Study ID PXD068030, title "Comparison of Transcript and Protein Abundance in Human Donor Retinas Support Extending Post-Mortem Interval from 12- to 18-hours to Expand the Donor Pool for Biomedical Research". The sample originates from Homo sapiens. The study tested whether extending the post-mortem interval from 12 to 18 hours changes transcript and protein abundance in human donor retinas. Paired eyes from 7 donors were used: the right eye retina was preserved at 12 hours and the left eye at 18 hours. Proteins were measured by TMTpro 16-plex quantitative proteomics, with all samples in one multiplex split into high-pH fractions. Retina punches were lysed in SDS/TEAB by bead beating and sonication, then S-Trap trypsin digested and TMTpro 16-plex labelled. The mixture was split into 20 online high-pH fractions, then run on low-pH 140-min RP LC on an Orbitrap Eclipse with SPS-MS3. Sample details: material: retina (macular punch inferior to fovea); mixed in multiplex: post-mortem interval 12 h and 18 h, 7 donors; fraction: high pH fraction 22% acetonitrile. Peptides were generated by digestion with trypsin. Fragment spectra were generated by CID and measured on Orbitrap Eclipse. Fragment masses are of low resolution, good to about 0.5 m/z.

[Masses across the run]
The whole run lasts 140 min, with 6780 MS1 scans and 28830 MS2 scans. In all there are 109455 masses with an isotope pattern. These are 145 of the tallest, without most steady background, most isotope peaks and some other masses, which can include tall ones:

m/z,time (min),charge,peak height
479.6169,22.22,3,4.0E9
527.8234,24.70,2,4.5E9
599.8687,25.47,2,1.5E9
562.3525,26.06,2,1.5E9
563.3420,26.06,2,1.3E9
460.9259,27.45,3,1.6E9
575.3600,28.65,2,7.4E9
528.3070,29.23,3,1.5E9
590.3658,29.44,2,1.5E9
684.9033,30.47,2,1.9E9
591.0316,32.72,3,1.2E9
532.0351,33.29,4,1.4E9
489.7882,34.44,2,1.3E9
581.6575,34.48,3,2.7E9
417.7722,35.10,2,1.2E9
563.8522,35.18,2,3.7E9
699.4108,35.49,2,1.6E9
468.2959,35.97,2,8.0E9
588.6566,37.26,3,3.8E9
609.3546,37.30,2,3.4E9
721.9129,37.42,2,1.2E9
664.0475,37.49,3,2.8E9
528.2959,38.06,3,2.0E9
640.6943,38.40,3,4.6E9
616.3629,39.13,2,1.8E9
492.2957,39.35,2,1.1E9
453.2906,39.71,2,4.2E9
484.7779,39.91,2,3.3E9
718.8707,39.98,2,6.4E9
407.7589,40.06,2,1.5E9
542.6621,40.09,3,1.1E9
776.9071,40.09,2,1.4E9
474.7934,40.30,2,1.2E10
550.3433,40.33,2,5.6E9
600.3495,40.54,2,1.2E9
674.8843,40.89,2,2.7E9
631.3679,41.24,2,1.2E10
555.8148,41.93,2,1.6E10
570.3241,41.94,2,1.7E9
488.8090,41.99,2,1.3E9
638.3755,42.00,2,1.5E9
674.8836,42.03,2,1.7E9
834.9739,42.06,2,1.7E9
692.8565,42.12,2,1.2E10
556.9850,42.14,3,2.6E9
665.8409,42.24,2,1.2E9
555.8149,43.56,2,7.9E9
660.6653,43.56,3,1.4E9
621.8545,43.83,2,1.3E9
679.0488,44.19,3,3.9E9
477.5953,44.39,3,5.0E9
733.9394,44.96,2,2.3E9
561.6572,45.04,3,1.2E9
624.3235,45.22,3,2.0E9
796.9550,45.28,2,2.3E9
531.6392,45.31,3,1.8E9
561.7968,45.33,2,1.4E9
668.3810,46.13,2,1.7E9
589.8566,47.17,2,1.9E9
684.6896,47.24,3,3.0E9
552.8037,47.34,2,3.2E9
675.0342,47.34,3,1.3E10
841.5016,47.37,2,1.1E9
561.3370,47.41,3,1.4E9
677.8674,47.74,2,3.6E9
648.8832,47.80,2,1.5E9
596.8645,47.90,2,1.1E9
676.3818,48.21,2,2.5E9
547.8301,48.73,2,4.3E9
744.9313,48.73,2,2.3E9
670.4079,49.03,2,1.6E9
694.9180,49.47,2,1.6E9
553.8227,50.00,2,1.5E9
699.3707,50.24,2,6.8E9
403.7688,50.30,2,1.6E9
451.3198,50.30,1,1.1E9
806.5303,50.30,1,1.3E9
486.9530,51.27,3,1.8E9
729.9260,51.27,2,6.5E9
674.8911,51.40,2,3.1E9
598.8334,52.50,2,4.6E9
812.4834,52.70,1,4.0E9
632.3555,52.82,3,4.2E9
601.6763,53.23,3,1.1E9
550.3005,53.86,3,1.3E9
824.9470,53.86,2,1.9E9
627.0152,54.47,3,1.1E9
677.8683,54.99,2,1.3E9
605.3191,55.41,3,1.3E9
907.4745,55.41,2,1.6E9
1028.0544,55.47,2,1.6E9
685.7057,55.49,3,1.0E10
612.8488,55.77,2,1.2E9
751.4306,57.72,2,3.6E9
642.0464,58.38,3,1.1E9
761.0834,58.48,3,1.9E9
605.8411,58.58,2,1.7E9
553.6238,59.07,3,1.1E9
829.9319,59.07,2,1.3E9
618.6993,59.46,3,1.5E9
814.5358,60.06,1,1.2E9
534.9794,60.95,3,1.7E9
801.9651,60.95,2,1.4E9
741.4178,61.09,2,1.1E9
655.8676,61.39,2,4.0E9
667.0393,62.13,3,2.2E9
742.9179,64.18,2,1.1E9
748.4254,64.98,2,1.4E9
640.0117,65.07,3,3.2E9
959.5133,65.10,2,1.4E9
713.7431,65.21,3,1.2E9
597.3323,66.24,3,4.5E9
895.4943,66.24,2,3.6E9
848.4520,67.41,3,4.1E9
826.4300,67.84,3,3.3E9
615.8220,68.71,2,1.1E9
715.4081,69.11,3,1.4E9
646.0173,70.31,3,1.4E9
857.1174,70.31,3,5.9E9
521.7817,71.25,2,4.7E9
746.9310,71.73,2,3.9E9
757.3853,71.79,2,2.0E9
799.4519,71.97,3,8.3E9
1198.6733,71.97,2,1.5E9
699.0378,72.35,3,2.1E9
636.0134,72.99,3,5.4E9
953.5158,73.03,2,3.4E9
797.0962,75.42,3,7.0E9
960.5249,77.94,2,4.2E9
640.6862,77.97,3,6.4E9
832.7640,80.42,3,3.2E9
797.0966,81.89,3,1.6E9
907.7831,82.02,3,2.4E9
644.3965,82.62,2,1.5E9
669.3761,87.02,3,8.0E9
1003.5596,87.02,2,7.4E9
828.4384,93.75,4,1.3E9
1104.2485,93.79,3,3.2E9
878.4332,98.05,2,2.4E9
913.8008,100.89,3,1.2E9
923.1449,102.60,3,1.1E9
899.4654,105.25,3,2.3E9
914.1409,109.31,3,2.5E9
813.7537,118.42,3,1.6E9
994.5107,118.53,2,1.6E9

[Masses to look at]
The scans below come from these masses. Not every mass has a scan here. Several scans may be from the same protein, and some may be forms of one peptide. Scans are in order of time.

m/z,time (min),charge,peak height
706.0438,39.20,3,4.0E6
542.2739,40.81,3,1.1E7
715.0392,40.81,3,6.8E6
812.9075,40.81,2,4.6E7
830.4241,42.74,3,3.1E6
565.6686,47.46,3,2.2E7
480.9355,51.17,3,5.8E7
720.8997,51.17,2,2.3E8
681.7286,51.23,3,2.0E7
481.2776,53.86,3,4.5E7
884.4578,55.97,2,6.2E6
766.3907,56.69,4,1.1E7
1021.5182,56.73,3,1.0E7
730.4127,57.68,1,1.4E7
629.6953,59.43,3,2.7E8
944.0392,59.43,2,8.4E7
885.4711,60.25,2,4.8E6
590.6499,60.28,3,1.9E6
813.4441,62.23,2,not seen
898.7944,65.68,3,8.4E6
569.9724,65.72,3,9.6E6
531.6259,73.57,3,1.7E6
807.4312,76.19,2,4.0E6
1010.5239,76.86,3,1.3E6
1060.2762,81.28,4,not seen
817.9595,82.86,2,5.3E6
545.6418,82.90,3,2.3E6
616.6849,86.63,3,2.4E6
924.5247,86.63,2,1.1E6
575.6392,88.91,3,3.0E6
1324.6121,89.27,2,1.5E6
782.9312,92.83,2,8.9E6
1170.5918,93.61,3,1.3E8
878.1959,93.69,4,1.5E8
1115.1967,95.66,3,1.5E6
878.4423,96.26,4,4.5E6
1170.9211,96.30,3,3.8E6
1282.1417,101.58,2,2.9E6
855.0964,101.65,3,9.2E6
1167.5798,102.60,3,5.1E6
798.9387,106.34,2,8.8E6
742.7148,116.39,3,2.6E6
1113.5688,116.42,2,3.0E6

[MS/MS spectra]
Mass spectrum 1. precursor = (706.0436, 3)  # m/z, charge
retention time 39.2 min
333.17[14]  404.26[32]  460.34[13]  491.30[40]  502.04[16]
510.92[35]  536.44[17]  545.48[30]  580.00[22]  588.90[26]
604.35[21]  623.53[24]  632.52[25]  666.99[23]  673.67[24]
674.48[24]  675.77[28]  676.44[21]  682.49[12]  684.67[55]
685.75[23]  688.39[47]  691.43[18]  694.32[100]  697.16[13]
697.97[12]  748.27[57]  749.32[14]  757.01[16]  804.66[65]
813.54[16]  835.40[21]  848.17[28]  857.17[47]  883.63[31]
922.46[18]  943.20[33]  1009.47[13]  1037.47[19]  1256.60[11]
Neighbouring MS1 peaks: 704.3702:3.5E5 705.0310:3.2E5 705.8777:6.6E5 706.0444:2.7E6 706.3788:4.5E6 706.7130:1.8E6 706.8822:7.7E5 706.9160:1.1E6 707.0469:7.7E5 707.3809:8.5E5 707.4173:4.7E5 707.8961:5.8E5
Assignments:
mz,ion
333.17,y3
404.26,b1 or y4
460.34,b6(2+)
491.30,y5
510.92,b7(2+)
588.90,b9-H2O(2+)
604.35,y6 or b3
632.52,b10-H2O(2+)
684.67,b11(2+)
691.43,b4 or y7
748.27,y8
749.32,y8 M+1
757.01,y16(2+) or b13(2+)
804.66,b14-H2O(2+)
813.54,b14(2+)
835.40,y9
848.17,b15-H2O(2+) or y18-H2O(2+)
857.17,b15(2+) or y18(2+)
883.63,b16-H2O(2+)
922.46,y10
943.20,b17(2+)
1009.47,y11
Match: [+304.2071]-VTVSR[+0.9840]ATSSSSGSLSATGR (60%)

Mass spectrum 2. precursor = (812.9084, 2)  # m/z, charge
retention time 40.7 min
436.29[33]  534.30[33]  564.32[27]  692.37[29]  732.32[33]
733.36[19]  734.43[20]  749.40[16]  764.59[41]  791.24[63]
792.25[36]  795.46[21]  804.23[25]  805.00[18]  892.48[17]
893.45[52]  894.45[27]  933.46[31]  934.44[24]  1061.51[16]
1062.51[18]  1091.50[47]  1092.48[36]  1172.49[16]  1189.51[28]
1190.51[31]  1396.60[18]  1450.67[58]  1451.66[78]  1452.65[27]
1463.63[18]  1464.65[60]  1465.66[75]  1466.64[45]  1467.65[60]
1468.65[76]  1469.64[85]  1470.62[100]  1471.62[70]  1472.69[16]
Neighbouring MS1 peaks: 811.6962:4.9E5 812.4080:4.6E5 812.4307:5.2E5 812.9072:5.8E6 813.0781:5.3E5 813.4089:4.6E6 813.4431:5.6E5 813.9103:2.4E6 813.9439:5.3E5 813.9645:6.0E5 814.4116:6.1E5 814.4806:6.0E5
Assignments:
mz,ion
436.29,b1
534.30,y4
564.32,b2
692.37,b3
732.32,y6
733.36,y6 M+1
749.40,b4
804.23,precursor-H2O(2+)
893.45,b6
894.45,b6 M+1
933.46,y9
1061.51,y10
1091.50,b8
1092.48,b8 M+1
1172.49,y11-NH3
1189.51,y11
1450.67,b11
Match: [+304.2071]-MQQGGSPTPFDR (99%)

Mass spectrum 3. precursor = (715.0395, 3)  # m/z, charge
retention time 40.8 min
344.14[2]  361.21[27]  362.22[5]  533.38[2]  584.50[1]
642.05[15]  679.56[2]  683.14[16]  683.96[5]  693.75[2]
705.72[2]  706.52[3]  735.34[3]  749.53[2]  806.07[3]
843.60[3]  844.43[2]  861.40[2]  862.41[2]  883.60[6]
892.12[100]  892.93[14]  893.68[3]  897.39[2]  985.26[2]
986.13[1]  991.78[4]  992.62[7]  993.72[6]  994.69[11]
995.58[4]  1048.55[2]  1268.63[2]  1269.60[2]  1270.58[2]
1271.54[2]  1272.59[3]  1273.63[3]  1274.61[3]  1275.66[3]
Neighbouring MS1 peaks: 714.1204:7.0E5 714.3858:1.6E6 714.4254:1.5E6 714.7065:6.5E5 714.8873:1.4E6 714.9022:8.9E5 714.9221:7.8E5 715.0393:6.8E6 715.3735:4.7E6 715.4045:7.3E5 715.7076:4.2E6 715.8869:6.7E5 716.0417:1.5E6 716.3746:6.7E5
Assignments:
mz,ion
361.21,y2
362.22,y2 M+1
642.05,b6(2+)
705.72,b7(2+)
735.34,b4
861.40,y7
862.41,y7 M+1
892.12,b11(2+)
985.26,b12(2+)
Match: [+304.2071]-NNSDK[+304.2071]DQSLGN[+0.9840]WR (99%)

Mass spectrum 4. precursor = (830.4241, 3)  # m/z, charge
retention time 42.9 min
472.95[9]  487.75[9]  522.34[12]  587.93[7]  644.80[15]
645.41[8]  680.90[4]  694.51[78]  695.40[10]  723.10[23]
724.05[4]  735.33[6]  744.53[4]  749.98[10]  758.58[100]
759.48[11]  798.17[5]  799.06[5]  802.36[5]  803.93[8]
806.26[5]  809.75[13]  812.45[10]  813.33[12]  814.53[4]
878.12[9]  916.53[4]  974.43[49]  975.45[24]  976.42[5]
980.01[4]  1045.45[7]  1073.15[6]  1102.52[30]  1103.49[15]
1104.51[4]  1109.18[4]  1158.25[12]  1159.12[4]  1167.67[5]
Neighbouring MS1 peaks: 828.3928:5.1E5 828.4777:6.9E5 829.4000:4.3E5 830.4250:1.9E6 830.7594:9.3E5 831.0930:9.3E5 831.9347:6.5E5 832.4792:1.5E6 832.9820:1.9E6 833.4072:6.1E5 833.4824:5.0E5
Assignments:
mz,ion
472.95,b7(2+)
487.75,y10(2+)
522.34,b8(2+)
587.93,b9(2+)
644.80,b10(2+)
694.51,b11(2+)
723.10,b12(2+)
735.33,y7
758.58,b13(2+)
806.26,y8
878.12,b16(2+)
916.53,a7
974.43,y10
975.45,y10 M+1
980.01,b18(2+)
1045.45,y11
1073.15,b20(2+)
1102.52,y12
1103.49,y12 M+1
1158.25,b22(2+)
Match: [+304.2071]-SGSHTVAVMNVGAPAAGM[+15.9949]N[+0.9840]AAVR (90%)

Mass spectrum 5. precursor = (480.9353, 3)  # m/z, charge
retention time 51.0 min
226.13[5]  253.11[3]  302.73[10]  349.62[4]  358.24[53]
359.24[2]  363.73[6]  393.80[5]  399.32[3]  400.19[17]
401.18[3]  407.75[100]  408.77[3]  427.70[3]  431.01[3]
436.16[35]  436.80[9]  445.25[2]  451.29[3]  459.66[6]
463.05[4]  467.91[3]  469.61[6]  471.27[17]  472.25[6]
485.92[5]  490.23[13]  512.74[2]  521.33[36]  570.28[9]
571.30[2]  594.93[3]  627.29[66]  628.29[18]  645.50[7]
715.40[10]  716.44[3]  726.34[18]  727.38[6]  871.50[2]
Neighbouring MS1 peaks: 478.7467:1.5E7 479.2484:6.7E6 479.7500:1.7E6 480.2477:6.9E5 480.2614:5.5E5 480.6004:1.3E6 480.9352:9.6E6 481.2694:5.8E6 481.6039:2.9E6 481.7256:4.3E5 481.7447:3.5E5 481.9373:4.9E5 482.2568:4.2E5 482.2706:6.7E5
Assignments:
mz,ion
253.11,y2
358.24,b4(2+)
363.73,y7(2+)
400.19,y3
401.18,y3 M+1
407.75,b5(2+)
436.16,b6(2+)
471.27,y4
485.92,b7(2+)
490.23,b2
521.33,b8(2+)
570.28,y5
571.30,y5 M+1
594.93,b9(2+)
627.29,y6
628.29,y6 M+1
715.40,b4
716.44,b4 M+1
726.34,y7
727.38,y7 M+1
871.50,b6
Match: [+304.2071]-ANPQVGVAFPH (99%)

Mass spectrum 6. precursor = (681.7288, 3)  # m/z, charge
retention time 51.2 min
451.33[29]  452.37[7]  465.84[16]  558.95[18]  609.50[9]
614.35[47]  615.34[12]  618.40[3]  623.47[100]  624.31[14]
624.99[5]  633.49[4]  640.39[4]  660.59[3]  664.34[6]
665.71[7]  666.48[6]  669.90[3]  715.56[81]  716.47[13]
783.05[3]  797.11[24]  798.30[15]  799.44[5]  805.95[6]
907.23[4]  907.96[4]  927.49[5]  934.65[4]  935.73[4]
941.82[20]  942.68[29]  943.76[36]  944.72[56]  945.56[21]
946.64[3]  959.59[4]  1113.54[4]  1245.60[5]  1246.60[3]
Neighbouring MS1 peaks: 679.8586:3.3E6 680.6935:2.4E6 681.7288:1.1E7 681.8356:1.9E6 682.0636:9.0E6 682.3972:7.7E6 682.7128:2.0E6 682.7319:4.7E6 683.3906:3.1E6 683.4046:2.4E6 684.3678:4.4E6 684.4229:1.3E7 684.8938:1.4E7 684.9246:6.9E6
Assignments:
mz,ion
451.33,y1
452.37,y1 M+1
465.84,b5(2+)
558.95,b7(2+)
614.35,y2
615.34,y2 M+1
623.47,b8(2+)
715.56,b10(2+)
783.05,y11-H2O(2+)
797.11,b11(2+)
927.49,y5
1113.54,y7
1245.60,b8
1246.60,b8 M+1
Match: [+304.2071]-RQVLEGEEIAYK[+304.2071] (90%)

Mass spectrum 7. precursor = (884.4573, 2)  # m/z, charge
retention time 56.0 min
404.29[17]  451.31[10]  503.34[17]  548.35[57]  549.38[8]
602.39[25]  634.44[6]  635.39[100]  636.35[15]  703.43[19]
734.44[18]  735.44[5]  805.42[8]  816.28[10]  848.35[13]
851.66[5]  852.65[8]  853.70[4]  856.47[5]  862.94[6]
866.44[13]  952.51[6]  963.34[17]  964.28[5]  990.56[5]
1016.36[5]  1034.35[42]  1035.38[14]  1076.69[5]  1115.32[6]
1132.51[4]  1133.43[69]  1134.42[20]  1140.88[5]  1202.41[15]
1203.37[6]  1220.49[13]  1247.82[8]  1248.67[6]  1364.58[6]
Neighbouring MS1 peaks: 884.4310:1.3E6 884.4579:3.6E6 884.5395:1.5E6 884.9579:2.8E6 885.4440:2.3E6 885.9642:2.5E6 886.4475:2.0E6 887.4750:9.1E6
Assignments:
mz,ion
451.31,y1
548.35,y2
549.38,y2 M+1
635.39,y3
636.35,y3 M+1
734.44,y4
735.44,y4 M+1
805.42,y5
816.28,b5
952.51,y6
963.34,b6
964.28,b6 M+1
1016.36,b7-H2O
1034.35,b7
1035.38,b7 M+1
1115.32,b8-H2O
1133.43,b8
1134.42,b8 M+1
1202.41,b9-H2O
1203.37,b9-H2O M+1
1220.49,b9
Match: [+304.2071]-STGC[+47.9847]DFAVSPK[+304.2071] (80%)

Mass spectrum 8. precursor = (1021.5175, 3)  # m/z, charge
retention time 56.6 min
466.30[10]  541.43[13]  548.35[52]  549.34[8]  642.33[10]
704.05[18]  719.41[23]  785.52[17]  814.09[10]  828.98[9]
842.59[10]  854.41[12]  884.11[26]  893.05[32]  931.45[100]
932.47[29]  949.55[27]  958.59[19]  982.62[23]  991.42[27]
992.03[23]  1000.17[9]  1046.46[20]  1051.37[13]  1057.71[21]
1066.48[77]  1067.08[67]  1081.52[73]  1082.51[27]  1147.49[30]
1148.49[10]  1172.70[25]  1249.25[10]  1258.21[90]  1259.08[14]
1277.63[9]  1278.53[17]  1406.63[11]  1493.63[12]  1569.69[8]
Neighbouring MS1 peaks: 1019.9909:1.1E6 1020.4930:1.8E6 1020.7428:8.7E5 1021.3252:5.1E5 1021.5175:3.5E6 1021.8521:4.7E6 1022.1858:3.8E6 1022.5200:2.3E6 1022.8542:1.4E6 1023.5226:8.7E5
Assignments:
mz,ion
466.30,y6(2+)
541.43,b7(2+)
548.35,y2
549.34,y2 M+1
642.33,b3
704.05,b10(2+)
719.41,y4
785.52,b11(2+)
814.09,b12(2+)
828.98,y13(2+)
842.59,b13(2+)
854.41,b5
893.05,b14(2+)
931.45,y6
932.47,y6 M+1
949.55,b15-H2O(2+)
958.59,b15(2+)
982.62,b6 or y16-H2O(2+)
991.42,y16(2+)
1000.17,b16-H2O(2+)
1046.46,y7
1066.48,b17(2+)
1081.52,b7
1082.51,b7 M+1
1147.49,y8
1148.49,y8 M+1
1172.70,b19(2+)
1249.25,b21-H2O(2+)
1258.21,b21(2+)
1277.63,b9
1278.53,y9
1406.63,b10
1493.63,y12
1569.69,b11
Match: [+304.2071]-HISPDQVPVEYGGTMTDPDGNPK[+304.2071] (99%)

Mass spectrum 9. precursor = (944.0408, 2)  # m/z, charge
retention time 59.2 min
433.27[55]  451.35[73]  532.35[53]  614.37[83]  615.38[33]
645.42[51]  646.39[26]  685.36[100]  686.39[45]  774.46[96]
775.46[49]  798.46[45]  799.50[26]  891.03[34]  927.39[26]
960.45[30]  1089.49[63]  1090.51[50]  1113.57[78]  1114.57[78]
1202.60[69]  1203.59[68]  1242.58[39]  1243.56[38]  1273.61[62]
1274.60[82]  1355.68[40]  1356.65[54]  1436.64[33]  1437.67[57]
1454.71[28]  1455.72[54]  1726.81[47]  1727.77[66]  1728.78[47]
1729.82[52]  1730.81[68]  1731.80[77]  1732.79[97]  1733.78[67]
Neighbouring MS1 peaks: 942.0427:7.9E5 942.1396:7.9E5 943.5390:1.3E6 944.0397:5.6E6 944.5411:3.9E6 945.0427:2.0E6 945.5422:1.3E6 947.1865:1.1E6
Relative to scan 6, the neutral mass is about 156.10 Da lighter. The peaks in common include scan 6's y1, y2, y5 and y7. Moved by the same mass: that scan's b8 to 1089.49 (b7 here).
Assignments:
mz,ion
433.27,b1
451.35,y1
532.35,b2
614.37,y2
615.38,y2 M+1
645.42,b3
646.39,b3 M+1
685.36,y3
686.39,y3 M+1
774.46,b4
775.46,b4 M+1
798.46,y4
799.50,y4 M+1
927.39,y5
960.45,b6
1089.49,b7
1090.51,b7 M+1
1113.57,y7
1202.60,b8
1242.58,y8
1243.56,y8 M+1
1273.61,b9
1355.68,y9
1436.64,b10
1454.71,y10
Match: [+304.2071]-QVLEGEEIAYK[+304.2071] (99%)

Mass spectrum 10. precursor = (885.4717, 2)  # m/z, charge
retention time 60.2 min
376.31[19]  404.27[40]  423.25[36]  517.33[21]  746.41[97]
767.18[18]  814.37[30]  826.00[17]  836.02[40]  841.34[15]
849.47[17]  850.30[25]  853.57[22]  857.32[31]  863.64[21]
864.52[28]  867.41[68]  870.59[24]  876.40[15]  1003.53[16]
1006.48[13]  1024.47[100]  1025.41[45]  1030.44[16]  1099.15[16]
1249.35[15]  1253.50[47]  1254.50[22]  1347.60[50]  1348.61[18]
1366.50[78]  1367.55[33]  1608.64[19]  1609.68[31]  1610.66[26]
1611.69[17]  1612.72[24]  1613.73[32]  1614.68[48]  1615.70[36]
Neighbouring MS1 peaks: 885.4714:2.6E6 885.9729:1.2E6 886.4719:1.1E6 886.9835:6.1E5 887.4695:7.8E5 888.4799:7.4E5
Assignments:
mz,ion
376.31,a1
404.27,b1
423.25,y3
517.33,b2
746.41,b5
876.40,precursor-H2O(2+)
1003.53,b8
1006.48,y10-H2O
1024.47,y10
1025.41,y10 M+1
1253.50,y13
1254.50,y13 M+1
1347.60,b12
1366.50,y14
1367.55,y14 M+1
Match: [+304.2071]-VIGGDGSLTGADTFR (90%)

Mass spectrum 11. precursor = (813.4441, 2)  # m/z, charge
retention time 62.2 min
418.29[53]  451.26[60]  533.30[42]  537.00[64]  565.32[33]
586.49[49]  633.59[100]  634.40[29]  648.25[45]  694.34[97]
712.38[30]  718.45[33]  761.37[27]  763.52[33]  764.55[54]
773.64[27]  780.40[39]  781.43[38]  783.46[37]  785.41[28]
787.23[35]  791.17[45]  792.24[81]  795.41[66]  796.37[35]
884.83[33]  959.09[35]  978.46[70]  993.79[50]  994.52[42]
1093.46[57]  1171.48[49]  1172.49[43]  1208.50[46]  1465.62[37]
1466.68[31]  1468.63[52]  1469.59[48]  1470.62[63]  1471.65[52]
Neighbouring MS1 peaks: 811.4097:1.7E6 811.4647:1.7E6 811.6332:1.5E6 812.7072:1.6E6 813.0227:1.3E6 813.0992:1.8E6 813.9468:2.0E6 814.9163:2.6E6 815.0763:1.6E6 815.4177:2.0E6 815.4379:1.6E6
Assignments:
mz,ion
418.29,b1
533.30,b2
648.25,b3
978.46,y10
1093.46,y11
1208.50,y12
Match: [+304.2071]-IDDSTVAGVAFAR (90%)

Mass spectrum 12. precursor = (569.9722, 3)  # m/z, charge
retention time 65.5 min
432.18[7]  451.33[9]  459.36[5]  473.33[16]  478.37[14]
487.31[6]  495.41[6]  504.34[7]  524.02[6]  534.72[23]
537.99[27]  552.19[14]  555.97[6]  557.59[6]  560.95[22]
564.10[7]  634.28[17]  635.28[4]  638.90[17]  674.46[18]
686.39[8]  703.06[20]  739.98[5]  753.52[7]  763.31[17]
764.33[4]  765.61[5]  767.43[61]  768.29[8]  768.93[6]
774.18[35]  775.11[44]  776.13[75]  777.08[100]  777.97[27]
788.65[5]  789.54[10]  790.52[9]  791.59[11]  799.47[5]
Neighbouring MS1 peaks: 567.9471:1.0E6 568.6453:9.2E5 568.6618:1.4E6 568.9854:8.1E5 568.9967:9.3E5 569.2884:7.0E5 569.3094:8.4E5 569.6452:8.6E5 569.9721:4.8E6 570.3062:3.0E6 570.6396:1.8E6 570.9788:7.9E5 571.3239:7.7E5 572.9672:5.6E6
Assignments:
mz,ion
432.18,y4
473.33,b5(2+)
537.99,b6(2+)
634.28,y6
635.28,y6 M+1
638.90,b8(2+)
674.46,b9(2+)
686.39,b3-NH3
703.06,b10(2+)
763.31,y7
764.33,y7 M+1
767.43,b11(2+)
799.47,b4-NH3
Match: [+304.2071]-IRELEEAMAGER (99%)

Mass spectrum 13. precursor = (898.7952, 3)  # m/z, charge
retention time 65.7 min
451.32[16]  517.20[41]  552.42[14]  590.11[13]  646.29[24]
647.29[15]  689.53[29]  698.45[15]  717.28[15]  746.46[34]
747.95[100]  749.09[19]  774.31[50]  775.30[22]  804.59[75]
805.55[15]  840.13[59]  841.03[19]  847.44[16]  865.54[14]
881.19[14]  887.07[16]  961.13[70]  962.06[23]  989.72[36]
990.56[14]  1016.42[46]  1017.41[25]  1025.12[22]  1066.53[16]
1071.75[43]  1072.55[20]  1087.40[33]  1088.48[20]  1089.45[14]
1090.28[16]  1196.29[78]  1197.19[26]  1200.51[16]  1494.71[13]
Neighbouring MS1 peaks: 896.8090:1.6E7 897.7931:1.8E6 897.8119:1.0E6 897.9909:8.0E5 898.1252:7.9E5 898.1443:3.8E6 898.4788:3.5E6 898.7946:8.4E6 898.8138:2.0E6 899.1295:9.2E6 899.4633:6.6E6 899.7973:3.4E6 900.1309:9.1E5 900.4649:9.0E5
Assignments:
mz,ion
517.20,y4
646.29,y5
689.53,b11-H2O(2+)
698.45,b11(2+)
717.28,y6
746.46,b4
747.95,b12(2+)
774.31,y7
775.30,y7 M+1
804.59,b13(2+)
840.13,b14(2+)
847.44,b5
887.07,y17-H2O(2+)
961.13,b16(2+)
989.72,b17(2+)
1016.42,y9
1017.41,y9 M+1
1025.12,b18(2+)
1087.40,y10
1088.48,y10 M+1
1196.29,b21(2+)
1200.51,y11
1494.71,b12
Match: [+304.2071]-LQTVTGSGMSEVIANQGAENVER (99%)

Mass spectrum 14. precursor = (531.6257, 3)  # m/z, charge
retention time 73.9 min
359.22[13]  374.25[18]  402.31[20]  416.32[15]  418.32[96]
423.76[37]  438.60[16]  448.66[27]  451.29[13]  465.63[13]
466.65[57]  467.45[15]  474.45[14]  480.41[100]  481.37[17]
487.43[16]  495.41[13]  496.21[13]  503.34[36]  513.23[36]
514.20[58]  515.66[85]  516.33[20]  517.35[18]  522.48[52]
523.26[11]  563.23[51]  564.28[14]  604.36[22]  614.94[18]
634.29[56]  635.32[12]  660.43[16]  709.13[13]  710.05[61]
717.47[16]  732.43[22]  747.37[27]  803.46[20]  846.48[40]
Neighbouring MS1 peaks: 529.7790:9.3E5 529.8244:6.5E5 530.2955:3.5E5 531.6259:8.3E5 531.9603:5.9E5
Assignments:
mz,ion
374.25,y6(2+)
418.32,b1
423.76,b5(2+)
480.41,b6(2+)
495.41,y8(2+)
515.66,b7(2+)
563.23,y4
564.28,y4 M+1
604.36,b3
634.29,y5
635.32,y5 M+1
660.43,b9(2+)
710.05,b10(2+)
717.47,b4
747.37,y6
846.48,b5
Match: [+304.2071]-LDALEIAC[+57.0215]EVR (99%)

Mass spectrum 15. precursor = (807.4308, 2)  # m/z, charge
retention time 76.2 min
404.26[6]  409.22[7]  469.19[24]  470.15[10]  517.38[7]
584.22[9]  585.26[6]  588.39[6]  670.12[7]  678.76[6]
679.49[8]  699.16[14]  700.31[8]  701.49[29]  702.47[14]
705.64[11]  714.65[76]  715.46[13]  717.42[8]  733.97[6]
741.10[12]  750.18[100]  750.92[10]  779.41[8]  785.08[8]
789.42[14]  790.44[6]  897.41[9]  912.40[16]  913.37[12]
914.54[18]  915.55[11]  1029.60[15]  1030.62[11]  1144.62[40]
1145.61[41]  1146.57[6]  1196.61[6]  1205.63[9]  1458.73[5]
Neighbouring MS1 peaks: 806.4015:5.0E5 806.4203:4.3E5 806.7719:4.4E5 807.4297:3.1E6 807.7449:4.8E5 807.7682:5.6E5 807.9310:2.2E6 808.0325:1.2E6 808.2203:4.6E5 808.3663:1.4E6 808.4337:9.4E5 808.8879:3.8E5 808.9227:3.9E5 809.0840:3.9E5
Assignments: nothing assigned
Match: no peptide assigned

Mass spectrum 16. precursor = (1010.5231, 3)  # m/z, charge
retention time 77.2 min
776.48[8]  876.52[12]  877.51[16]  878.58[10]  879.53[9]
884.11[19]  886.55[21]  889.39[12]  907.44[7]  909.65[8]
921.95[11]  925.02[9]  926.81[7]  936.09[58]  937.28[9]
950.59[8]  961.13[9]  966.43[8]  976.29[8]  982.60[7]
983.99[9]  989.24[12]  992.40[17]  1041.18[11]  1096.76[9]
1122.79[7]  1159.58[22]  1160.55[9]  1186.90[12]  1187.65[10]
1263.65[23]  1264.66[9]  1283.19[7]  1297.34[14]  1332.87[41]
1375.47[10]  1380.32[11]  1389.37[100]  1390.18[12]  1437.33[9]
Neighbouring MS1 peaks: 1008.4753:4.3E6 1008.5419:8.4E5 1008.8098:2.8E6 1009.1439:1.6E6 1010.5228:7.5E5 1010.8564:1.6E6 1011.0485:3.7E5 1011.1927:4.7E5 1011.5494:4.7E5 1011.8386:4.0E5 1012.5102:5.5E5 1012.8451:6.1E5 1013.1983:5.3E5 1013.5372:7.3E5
Assignments:
mz,ion
776.48,b5
877.51,b15-H2O(2+)
884.11,y16(2+)
886.55,b15(2+)
889.39,b6
936.09,b16(2+)
961.13,y18-H2O(2+)
1041.18,b18(2+)
1122.79,b19(2+)
1159.58,y10
1160.55,y10 M+1
1263.65,b10
1264.66,b10 M+1
1297.34,b22(2+)
1332.87,b23(2+)
1380.32,b24-H2O(2+)
1389.37,b24(2+)
Match: [+304.2071]-TTGIVLDSGDGVTHNVPIYEGYALPH (90%)

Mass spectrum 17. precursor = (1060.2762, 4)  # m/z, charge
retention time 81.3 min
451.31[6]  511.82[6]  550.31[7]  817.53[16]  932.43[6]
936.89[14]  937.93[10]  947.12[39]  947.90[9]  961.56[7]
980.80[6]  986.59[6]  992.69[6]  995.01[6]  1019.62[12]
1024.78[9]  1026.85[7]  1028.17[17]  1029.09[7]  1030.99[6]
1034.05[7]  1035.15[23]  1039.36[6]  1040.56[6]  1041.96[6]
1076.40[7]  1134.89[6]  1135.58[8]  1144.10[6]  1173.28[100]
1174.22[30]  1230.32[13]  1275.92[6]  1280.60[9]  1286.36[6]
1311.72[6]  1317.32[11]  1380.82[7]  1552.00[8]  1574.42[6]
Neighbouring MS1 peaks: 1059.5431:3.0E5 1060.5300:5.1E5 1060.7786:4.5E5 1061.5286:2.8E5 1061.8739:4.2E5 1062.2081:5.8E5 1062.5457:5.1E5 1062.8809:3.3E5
Assignments:
mz,ion
550.31,y4
817.53,y7
932.43,y8
947.12,y17(2+)
1019.62,y9
1035.15,y27(3+)
1135.58,b8
1173.28,b18(2+)
1230.32,b31(3+)
1280.60,y11
1286.36,b20(2+)
1317.32,b33(3+)
1552.00,y27(2+)
Match: [+304.2071]-AGEMTEVLPNQRYN[+0.9840]SHLVPEDGTLTC[+57.0215]SDPGIYVLR picked at isotope +1 (40%); or [+304.2071]-AGEMTEVLPN[+0.9840]QRYNSHLVPEDGTLTC[+57.0215]SDPGIYVLR picked at isotope +1 (40%)

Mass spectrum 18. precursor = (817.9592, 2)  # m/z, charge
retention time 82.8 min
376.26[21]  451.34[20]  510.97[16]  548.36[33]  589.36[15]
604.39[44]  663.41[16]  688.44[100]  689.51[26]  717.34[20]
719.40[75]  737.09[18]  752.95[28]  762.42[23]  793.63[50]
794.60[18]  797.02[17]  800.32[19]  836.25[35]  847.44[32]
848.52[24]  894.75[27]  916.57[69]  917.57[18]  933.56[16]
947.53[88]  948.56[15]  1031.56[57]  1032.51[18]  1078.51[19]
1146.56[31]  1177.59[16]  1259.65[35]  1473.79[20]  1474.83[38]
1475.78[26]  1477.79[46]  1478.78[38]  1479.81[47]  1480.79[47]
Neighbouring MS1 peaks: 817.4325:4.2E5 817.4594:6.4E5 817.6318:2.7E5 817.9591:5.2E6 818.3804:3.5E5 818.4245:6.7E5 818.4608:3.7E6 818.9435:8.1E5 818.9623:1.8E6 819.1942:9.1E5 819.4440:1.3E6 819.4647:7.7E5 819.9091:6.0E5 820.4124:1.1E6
Assignments:
mz,ion
376.26,b1
604.39,b3
688.44,y6
689.51,y6 M+1
719.40,b4
916.57,y8
917.57,y8 M+1
947.53,b6
948.56,b6 M+1
1031.56,y9
1032.51,y9 M+1
1078.51,b7
1146.56,y10
1177.59,b8
1259.65,y11
Match: [+304.2071]-ALDDLDMVAIVR (99%)

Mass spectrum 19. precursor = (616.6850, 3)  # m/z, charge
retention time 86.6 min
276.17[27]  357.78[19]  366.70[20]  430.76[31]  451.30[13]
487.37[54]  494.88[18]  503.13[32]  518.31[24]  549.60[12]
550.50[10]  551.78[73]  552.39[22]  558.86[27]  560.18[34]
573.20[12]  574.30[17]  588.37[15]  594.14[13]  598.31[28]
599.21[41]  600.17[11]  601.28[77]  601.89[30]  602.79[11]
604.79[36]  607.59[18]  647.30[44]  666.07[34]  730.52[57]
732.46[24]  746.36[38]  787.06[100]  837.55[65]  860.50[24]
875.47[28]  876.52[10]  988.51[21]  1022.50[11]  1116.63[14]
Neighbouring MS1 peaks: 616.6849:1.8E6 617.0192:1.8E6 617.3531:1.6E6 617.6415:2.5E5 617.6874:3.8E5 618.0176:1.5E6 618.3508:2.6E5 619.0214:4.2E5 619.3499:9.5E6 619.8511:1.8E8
Assignments:
mz,ion
276.17,y2
366.70,b4(2+)
430.76,b5(2+)
487.37,b6(2+)
494.88,y8(2+)
518.31,y4
551.78,b7(2+)
558.86,y9(2+)
601.28,b8(2+)
647.30,y5
666.07,b9(2+)
730.52,b10(2+)
732.46,b4
746.36,y6
787.06,b11(2+)
837.55,b12(2+)
860.50,b5
875.47,y7
876.52,y7 M+1
988.51,y8
1116.63,y9
Match: [+304.2071]-INSLQLEVEELTR (99%)

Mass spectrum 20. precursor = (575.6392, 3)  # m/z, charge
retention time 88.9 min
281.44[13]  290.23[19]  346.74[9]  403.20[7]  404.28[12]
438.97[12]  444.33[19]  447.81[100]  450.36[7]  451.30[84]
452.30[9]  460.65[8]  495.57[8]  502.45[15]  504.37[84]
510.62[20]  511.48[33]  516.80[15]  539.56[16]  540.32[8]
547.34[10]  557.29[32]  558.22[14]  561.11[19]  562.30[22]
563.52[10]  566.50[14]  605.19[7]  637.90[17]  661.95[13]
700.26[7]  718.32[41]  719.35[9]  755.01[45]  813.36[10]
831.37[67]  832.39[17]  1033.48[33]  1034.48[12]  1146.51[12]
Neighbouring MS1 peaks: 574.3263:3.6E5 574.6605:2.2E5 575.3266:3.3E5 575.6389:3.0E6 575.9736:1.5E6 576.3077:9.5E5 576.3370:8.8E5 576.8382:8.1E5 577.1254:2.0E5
Assignments:
mz,ion
290.23,y2(2+)
346.74,y3(2+)
403.20,b3
404.28,y4(2+)
447.81,y5(2+)
451.30,y1
452.30,y1 M+1
504.37,y6(2+)
561.11,y7(2+)
562.30,y2-NH3
605.19,b5
637.90,b11(2+)
661.95,y9(2+)
700.26,b6-H2O
718.32,b6
719.35,b6 M+1
755.01,y10(2+)
813.36,b7-H2O
831.37,b7
832.39,b7 M+1
1033.48,b9
1034.48,b9 M+1
1146.51,b10
Match: SEWSDLLSDLQK[+304.2071] (99%)

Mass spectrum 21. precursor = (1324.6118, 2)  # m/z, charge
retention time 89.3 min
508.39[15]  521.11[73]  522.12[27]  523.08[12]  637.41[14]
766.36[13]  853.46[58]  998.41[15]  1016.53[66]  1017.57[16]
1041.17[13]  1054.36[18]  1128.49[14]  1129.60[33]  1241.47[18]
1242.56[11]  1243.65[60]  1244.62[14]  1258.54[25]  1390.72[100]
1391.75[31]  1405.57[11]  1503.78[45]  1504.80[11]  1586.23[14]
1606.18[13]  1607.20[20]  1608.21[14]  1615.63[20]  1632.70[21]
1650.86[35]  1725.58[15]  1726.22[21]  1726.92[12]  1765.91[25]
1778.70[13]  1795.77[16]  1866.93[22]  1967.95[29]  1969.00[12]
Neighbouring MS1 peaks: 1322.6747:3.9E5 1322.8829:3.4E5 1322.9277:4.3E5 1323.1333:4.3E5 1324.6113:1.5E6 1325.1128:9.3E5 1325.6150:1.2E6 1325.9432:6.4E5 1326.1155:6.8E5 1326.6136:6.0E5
Assignments:
mz,ion
508.39,y2
637.41,y3
766.36,y4
853.46,y5
998.41,b8
1016.53,y6
1017.57,y6 M+1
1128.49,b9-NH3
1129.60,y7
1241.47,b10-NH3
1242.56,b10-NH3 M+1
1243.65,y8
1258.54,b10
1390.72,y9
1391.75,y9 M+1
1405.57,b11
1503.78,y10
1504.80,y10 M+1
1615.63,b13-NH3
1632.70,b13
1650.86,y11
1765.91,y12
1778.70,b14-NH3
1795.77,b14
1866.93,y13
1967.95,y14
1969.00,y14 M+1
Match: C[+57.0215]NENYTTDFIFNLYSEEGK[+304.2071] (99%)

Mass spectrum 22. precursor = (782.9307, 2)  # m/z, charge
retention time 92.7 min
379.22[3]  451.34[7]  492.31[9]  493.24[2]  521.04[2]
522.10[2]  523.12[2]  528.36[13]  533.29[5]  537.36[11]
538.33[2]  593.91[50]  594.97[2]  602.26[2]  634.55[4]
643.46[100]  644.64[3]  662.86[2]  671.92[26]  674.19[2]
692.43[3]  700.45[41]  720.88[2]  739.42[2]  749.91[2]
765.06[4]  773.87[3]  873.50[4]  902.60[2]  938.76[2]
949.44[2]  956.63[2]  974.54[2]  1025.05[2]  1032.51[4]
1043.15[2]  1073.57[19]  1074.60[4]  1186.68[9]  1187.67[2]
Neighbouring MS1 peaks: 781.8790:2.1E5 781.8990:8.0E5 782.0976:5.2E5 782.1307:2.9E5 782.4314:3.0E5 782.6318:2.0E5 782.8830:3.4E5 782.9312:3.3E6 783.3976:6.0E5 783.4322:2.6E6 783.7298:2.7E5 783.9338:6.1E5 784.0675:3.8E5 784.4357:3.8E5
Assignments:
mz,ion
379.22,y4
492.31,y5
493.24,y5 M+1
533.29,b2
692.43,y7
773.87,precursor-H2O(2+)
873.50,b6
974.54,b7
1032.51,y11
1073.57,b8
1074.60,b8 M+1
1186.68,b9
1187.67,b9 M+1
Match: [+304.2071]-DIPDGATVLVGGF (90%)

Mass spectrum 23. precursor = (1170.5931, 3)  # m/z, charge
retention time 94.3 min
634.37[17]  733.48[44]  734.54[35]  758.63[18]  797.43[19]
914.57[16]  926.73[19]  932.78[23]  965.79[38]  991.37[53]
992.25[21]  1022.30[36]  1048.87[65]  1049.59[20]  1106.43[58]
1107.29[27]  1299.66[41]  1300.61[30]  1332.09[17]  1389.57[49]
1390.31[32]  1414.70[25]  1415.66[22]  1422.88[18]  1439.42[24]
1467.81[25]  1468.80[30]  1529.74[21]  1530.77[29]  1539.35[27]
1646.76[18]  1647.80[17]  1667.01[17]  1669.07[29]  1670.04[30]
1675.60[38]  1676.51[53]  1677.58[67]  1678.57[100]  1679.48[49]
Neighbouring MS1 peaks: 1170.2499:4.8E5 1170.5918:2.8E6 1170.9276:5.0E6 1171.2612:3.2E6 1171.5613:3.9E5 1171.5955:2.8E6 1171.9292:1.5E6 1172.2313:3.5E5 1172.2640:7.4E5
Assignments:
mz,ion
634.37,b3
733.48,y6
797.43,b4
926.73,y13(2+)
991.37,y14(2+)
1048.87,y15(2+)
1106.43,y16(2+)
1299.66,b8
1300.61,b8 M+1
1332.09,b17(2+)
1389.57,b18(2+)
1414.70,b9
1415.66,b9 M+1
1529.74,b10
Match: [+304.2071]-ETVYC[+57.0215]LNDDDETEVLK[+304.2071]EDIIQGFR (90%)

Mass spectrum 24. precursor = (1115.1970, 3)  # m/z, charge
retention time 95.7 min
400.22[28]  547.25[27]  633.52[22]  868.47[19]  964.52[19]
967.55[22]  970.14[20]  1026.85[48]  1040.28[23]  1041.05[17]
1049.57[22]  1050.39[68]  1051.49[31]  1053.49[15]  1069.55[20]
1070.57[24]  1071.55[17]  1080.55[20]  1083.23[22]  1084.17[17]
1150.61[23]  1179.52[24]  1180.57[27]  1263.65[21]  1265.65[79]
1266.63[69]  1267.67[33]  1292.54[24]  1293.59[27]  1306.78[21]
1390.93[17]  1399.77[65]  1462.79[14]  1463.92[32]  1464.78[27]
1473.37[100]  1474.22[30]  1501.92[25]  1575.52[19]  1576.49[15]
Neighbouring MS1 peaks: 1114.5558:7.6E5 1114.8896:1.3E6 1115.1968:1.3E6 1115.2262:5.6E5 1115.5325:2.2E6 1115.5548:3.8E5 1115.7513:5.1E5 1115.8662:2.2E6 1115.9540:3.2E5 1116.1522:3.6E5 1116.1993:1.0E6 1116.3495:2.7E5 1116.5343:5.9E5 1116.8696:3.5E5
Assignments:
mz,ion
400.22,y4
547.25,y5
633.52,b9(2+)
970.14,b16(2+)
1026.85,b17(2+)
1040.28,y19(2+)
1050.39,y9
1051.49,y9 M+1
1053.49,b7
1080.55,y20-H2O(2+)
1083.23,b18(2+)
1179.52,y10
1265.65,b9
1266.63,b9 M+1
1292.54,y11
1462.79,y13
1463.92,b24-H2O(2+)
Match: [+304.2071]-ASSDLC[+57.0215]DLVSNQSAEGLLEDC[+57.0215]DLFGPAR (90%)

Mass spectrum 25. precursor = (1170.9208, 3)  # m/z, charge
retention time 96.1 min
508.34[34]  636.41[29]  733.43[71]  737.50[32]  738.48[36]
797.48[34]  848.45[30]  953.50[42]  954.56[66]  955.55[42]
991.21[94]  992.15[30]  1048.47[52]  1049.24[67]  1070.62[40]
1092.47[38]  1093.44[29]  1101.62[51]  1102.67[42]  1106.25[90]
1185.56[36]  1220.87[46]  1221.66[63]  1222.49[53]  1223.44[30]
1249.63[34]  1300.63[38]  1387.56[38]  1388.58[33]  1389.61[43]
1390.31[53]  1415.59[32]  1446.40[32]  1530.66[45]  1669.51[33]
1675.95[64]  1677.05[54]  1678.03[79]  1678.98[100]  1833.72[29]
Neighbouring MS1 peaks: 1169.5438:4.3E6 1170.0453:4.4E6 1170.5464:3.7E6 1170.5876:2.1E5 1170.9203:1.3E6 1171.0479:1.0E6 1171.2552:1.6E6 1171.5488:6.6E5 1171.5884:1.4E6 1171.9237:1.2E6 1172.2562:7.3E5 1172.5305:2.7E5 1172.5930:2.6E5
Compared with scan 23, the neutral mass is about 0.98 Da heavier. Shared peaks include scan 23's b4, b18(2+), y6, y14(2+), y15(2+) and y16(2+).
Assignments:
mz,ion
733.43,y6
797.48,b4
848.45,y7
991.21,y14(2+)
1048.47,y15(2+)
1070.62,b6
1106.25,y16(2+)
1185.56,b7
1300.63,b8
1389.61,b18(2+)
1415.59,b9
1446.40,b19(2+)
1530.66,b10
Match: [+304.2071]-ETVYC[+57.0215]LN[+0.9840]DDDETEVLK[+304.2071]EDIIQGFR (90%)

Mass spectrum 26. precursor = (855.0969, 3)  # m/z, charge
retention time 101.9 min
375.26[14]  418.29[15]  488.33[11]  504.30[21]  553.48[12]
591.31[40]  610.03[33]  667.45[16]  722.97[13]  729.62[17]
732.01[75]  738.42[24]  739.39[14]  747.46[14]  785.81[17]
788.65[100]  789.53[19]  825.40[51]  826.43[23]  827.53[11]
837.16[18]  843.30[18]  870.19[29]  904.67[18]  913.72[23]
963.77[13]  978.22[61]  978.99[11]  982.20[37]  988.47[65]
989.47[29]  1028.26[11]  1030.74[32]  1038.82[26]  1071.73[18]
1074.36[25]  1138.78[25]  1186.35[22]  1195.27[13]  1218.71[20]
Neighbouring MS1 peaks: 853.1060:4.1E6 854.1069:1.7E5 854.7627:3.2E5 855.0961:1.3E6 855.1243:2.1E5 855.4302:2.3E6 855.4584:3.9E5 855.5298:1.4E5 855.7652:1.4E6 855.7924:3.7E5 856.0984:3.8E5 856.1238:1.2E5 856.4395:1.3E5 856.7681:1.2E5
Assignments:
mz,ion
375.26,y3
418.29,b1
504.30,y4
553.48,b8(2+)
591.31,y5
610.03,b9(2+)
667.45,b10(2+)
722.97,b11-H2O(2+)
732.01,b11(2+)
738.42,y6
739.39,y6 M+1
747.46,b4
788.65,b12(2+)
825.40,y7
826.43,y7 M+1
870.19,b13(2+)
904.67,b14-H2O(2+)
913.72,b14(2+)
978.22,b15-H2O(2+)
988.47,y8
989.47,y8 M+1
1030.74,b16(2+)
1138.78,b18(2+)
1195.27,b19(2+)
1218.71,b9
Match: [+304.2071]-ISLEGEDGLDEIYSFSESLR (99%)

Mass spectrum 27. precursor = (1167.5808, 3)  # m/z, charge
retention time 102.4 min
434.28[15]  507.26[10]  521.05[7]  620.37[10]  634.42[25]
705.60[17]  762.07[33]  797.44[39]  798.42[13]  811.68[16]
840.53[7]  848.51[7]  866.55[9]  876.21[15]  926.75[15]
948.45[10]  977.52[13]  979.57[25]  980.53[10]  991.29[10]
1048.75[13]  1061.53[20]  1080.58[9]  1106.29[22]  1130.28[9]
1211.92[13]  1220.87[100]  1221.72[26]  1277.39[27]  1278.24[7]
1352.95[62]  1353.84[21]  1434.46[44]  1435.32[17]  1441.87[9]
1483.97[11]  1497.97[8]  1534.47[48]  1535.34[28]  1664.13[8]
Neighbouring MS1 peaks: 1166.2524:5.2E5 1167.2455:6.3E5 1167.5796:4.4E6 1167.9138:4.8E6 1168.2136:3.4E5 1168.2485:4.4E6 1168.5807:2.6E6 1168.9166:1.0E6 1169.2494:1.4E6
Compared with scan 23, this peptide measures about 9.04 Da lighter. The peaks in common include that scan's b3, b4, y13(2+), y14(2+), y15(2+) and y16(2+).
Assignments:
mz,ion
434.28,b1
507.26,y4
620.37,y5
634.42,b3
705.60,y9(2+)
762.07,y10(2+)
797.44,b4
798.42,b4 M+1
811.68,y11(2+)
848.51,y7
876.21,y12(2+) or b12(2+)
926.75,y13(2+)
948.45,b5
977.52,y8
991.29,y14(2+)
1048.75,y15(2+)
1061.53,b6
1106.29,y16(2+)
1220.87,y18(2+)
1277.39,y19(2+)
1352.95,y20(2+)
1434.46,y21(2+)
1483.97,y22(2+)
1497.97,b20(2+)
1534.47,y23(2+)
1664.13,b23(2+)
Match: [+304.2071]-ETVYC[+47.9847]LNDDDETEVLK[+304.2071]EDIIQGFR (90%)

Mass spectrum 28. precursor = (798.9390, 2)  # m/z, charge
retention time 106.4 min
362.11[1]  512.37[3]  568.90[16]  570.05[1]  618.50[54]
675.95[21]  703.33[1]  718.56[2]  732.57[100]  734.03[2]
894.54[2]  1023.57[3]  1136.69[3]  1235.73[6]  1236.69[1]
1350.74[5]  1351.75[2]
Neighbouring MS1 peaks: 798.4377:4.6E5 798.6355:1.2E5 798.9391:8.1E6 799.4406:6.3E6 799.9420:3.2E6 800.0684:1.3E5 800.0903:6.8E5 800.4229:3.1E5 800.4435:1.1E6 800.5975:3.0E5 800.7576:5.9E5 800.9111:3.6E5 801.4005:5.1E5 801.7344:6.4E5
Assignments:
mz,ion
362.11,y3
568.90,b7(2+)
675.95,b9(2+)
703.33,y6
894.54,b5
1023.57,b6
1136.69,b7
1235.73,b8
1236.69,b8 M+1
1350.74,b9
1351.75,b9 M+1
Match: [+304.2071]-LTFEVELVDID (90%)

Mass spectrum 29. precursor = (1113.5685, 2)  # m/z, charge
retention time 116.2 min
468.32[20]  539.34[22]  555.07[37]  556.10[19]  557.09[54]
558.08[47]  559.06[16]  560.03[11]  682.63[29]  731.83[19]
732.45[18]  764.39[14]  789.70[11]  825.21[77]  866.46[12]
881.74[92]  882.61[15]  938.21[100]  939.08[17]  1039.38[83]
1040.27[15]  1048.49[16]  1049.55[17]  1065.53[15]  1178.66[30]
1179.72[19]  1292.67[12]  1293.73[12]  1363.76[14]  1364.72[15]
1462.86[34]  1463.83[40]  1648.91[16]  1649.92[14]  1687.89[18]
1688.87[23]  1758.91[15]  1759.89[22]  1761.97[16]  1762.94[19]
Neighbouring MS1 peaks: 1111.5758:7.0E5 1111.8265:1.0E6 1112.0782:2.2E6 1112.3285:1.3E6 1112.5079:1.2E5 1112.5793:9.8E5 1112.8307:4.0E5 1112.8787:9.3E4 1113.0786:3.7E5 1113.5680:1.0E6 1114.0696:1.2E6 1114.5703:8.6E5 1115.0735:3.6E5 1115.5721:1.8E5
Assignments:
mz,ion
468.32,b1
539.34,b2
764.39,y7
866.46,b5
1048.49,y10
1065.53,b7
1178.66,b8
1179.72,b8 M+1
1292.67,b9
1293.73,b9 M+1
1363.76,b10
1462.86,b11
1648.91,b13
1649.92,b13 M+1
1687.89,y16
1758.91,y17
1761.97,b14
1762.94,b14 M+1
Match: [+304.2071]-YAPTEAQLNAVDALIDSM (99%)

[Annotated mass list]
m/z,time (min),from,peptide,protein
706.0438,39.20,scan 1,[+304.2071]-VTVSR[+0.9840]ATSSSSGSLSATGR (uncertain),"LMNB2, if the peptide is right"
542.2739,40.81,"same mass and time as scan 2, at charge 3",[+304.2071]-MQQGGSPTPFDR,PFKM
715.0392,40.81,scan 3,[+304.2071]-NNSDK[+304.2071]DQSLGN[+0.9840]WR,LMNB2
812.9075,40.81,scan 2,[+304.2071]-MQQGGSPTPFDR,PFKM
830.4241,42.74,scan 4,[+304.2071]-SGSHTVAVMNVGAPAAGM[+15.9949]N[+0.9840]AAVR,PFKM
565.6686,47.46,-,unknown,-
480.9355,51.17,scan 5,[+304.2071]-ANPQVGVAFPH,XRCC5
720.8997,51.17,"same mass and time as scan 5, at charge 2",[+304.2071]-ANPQVGVAFPH,XRCC5
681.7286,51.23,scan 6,[+304.2071]-RQVLEGEEIAYK[+304.2071],LMNB2
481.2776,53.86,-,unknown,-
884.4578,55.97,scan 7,[+304.2071]-STGC[+47.9847]DFAVSPK[+304.2071] (uncertain),"OXCT1, if the peptide is right"
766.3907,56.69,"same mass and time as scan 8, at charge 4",[+304.2071]-HISPDQVPVEYGGTMTDPDGNPK[+304.2071],SEC14L2
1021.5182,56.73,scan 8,[+304.2071]-HISPDQVPVEYGGTMTDPDGNPK[+304.2071],SEC14L2
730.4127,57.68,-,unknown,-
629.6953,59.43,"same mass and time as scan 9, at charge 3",[+304.2071]-QVLEGEEIAYK[+304.2071],LMNB2
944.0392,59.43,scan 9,[+304.2071]-QVLEGEEIAYK[+304.2071],LMNB2
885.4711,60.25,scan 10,[+304.2071]-VIGGDGSLTGADTFR,PFKM
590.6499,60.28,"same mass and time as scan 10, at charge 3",[+304.2071]-VIGGDGSLTGADTFR,PFKM
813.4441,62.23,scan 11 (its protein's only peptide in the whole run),[+304.2071]-IDDSTVAGVAFAR,ARFGEF3 (rests on one peptide)
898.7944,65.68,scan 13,[+304.2071]-LQTVTGSGMSEVIANQGAENVER,XPOT
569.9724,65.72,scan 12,[+304.2071]-IRELEEAMAGER,LMNB2
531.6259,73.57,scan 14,[+304.2071]-LDALEIAC[+57.0215]EVR,CC2D1A
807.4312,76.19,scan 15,unknown,-
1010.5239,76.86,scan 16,[+304.2071]-TTGIVLDSGDGVTHNVPIYEGYALPH,ACTA1 (or a close relative)
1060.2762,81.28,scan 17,[+304.2071]-AGEMTEVLPNQRYN[+0.9840]SHLVPEDGTLTC[+57.0215]SDPGIYVLR picked at isotope +1 (only a guess),"SEC14L2, if the peptide is right"
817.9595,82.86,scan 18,[+304.2071]-ALDDLDMVAIVR,XRCC5
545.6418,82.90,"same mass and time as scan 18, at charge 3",[+304.2071]-ALDDLDMVAIVR,XRCC5
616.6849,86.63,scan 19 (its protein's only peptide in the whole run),[+304.2071]-INSLQLEVEELTR,RUFY3 (or a close relative) (rests on one peptide)
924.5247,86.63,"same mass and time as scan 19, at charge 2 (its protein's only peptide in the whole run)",[+304.2071]-INSLQLEVEELTR,RUFY3 (or a close relative) (rests on one peptide)
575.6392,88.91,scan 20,SEWSDLLSDLQK[+304.2071],PFKM
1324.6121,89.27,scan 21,C[+57.0215]NENYTTDFIFNLYSEEGK[+304.2071],PFKM
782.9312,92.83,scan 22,[+304.2071]-DIPDGATVLVGGF,OXCT1
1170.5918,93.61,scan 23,[+304.2071]-ETVYC[+57.0215]LNDDDETEVLK[+304.2071]EDIIQGFR,XRCC5
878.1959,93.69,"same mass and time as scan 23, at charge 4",[+304.2071]-ETVYC[+57.0215]LNDDDETEVLK[+304.2071]EDIIQGFR,XRCC5
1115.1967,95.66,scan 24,[+304.2071]-ASSDLC[+57.0215]DLVSNQSAEGLLEDC[+57.0215]DLFGPAR,ZMYM3
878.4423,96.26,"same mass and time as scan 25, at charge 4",[+304.2071]-ETVYC[+57.0215]LN[+0.9840]DDDETEVLK[+304.2071]EDIIQGFR,XRCC5
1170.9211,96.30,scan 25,[+304.2071]-ETVYC[+57.0215]LN[+0.9840]DDDETEVLK[+304.2071]EDIIQGFR,XRCC5
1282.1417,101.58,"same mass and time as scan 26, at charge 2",[+304.2071]-ISLEGEDGLDEIYSFSESLR,XRCC5
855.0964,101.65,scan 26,[+304.2071]-ISLEGEDGLDEIYSFSESLR,XRCC5
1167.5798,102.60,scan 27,[+304.2071]-ETVYC[+47.9847]LNDDDETEVLK[+304.2071]EDIIQGFR,XRCC5
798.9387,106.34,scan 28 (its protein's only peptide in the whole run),[+304.2071]-LTFEVELVDID,FKBP3 (rests on one peptide)
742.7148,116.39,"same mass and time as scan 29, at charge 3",[+304.2071]-YAPTEAQLNAVDALIDSM,XRCC5
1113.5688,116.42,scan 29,[+304.2071]-YAPTEAQLNAVDALIDSM,XRCC5

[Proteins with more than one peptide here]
- Scans 2, 4, 10, 20 and 21: 5 peptides of ATP-dependent 6-phosphofructokinase, muscle type (PFKM, P08237). These scans cover residues 115-141, 398-420, 631-649 and 662-673 of its 780 residues.
- Scans 3, 6, 9 and 12: 4 peptides of Lamin-B2 (LMNB2, Q03252). These scans cover residues 335-346, 490-502 and 505-516 of its 620 residues. Scan 1 may belong here too.
- Scans 5, 18, 23, 25, 26, 27 and 29: 5 peptides of X-ray repair cross-complementing protein 5 (XRCC5, P13010). These scans cover residues 213-232, 292-315, 383-394, 401-411 and 444-461 of its 732 residues.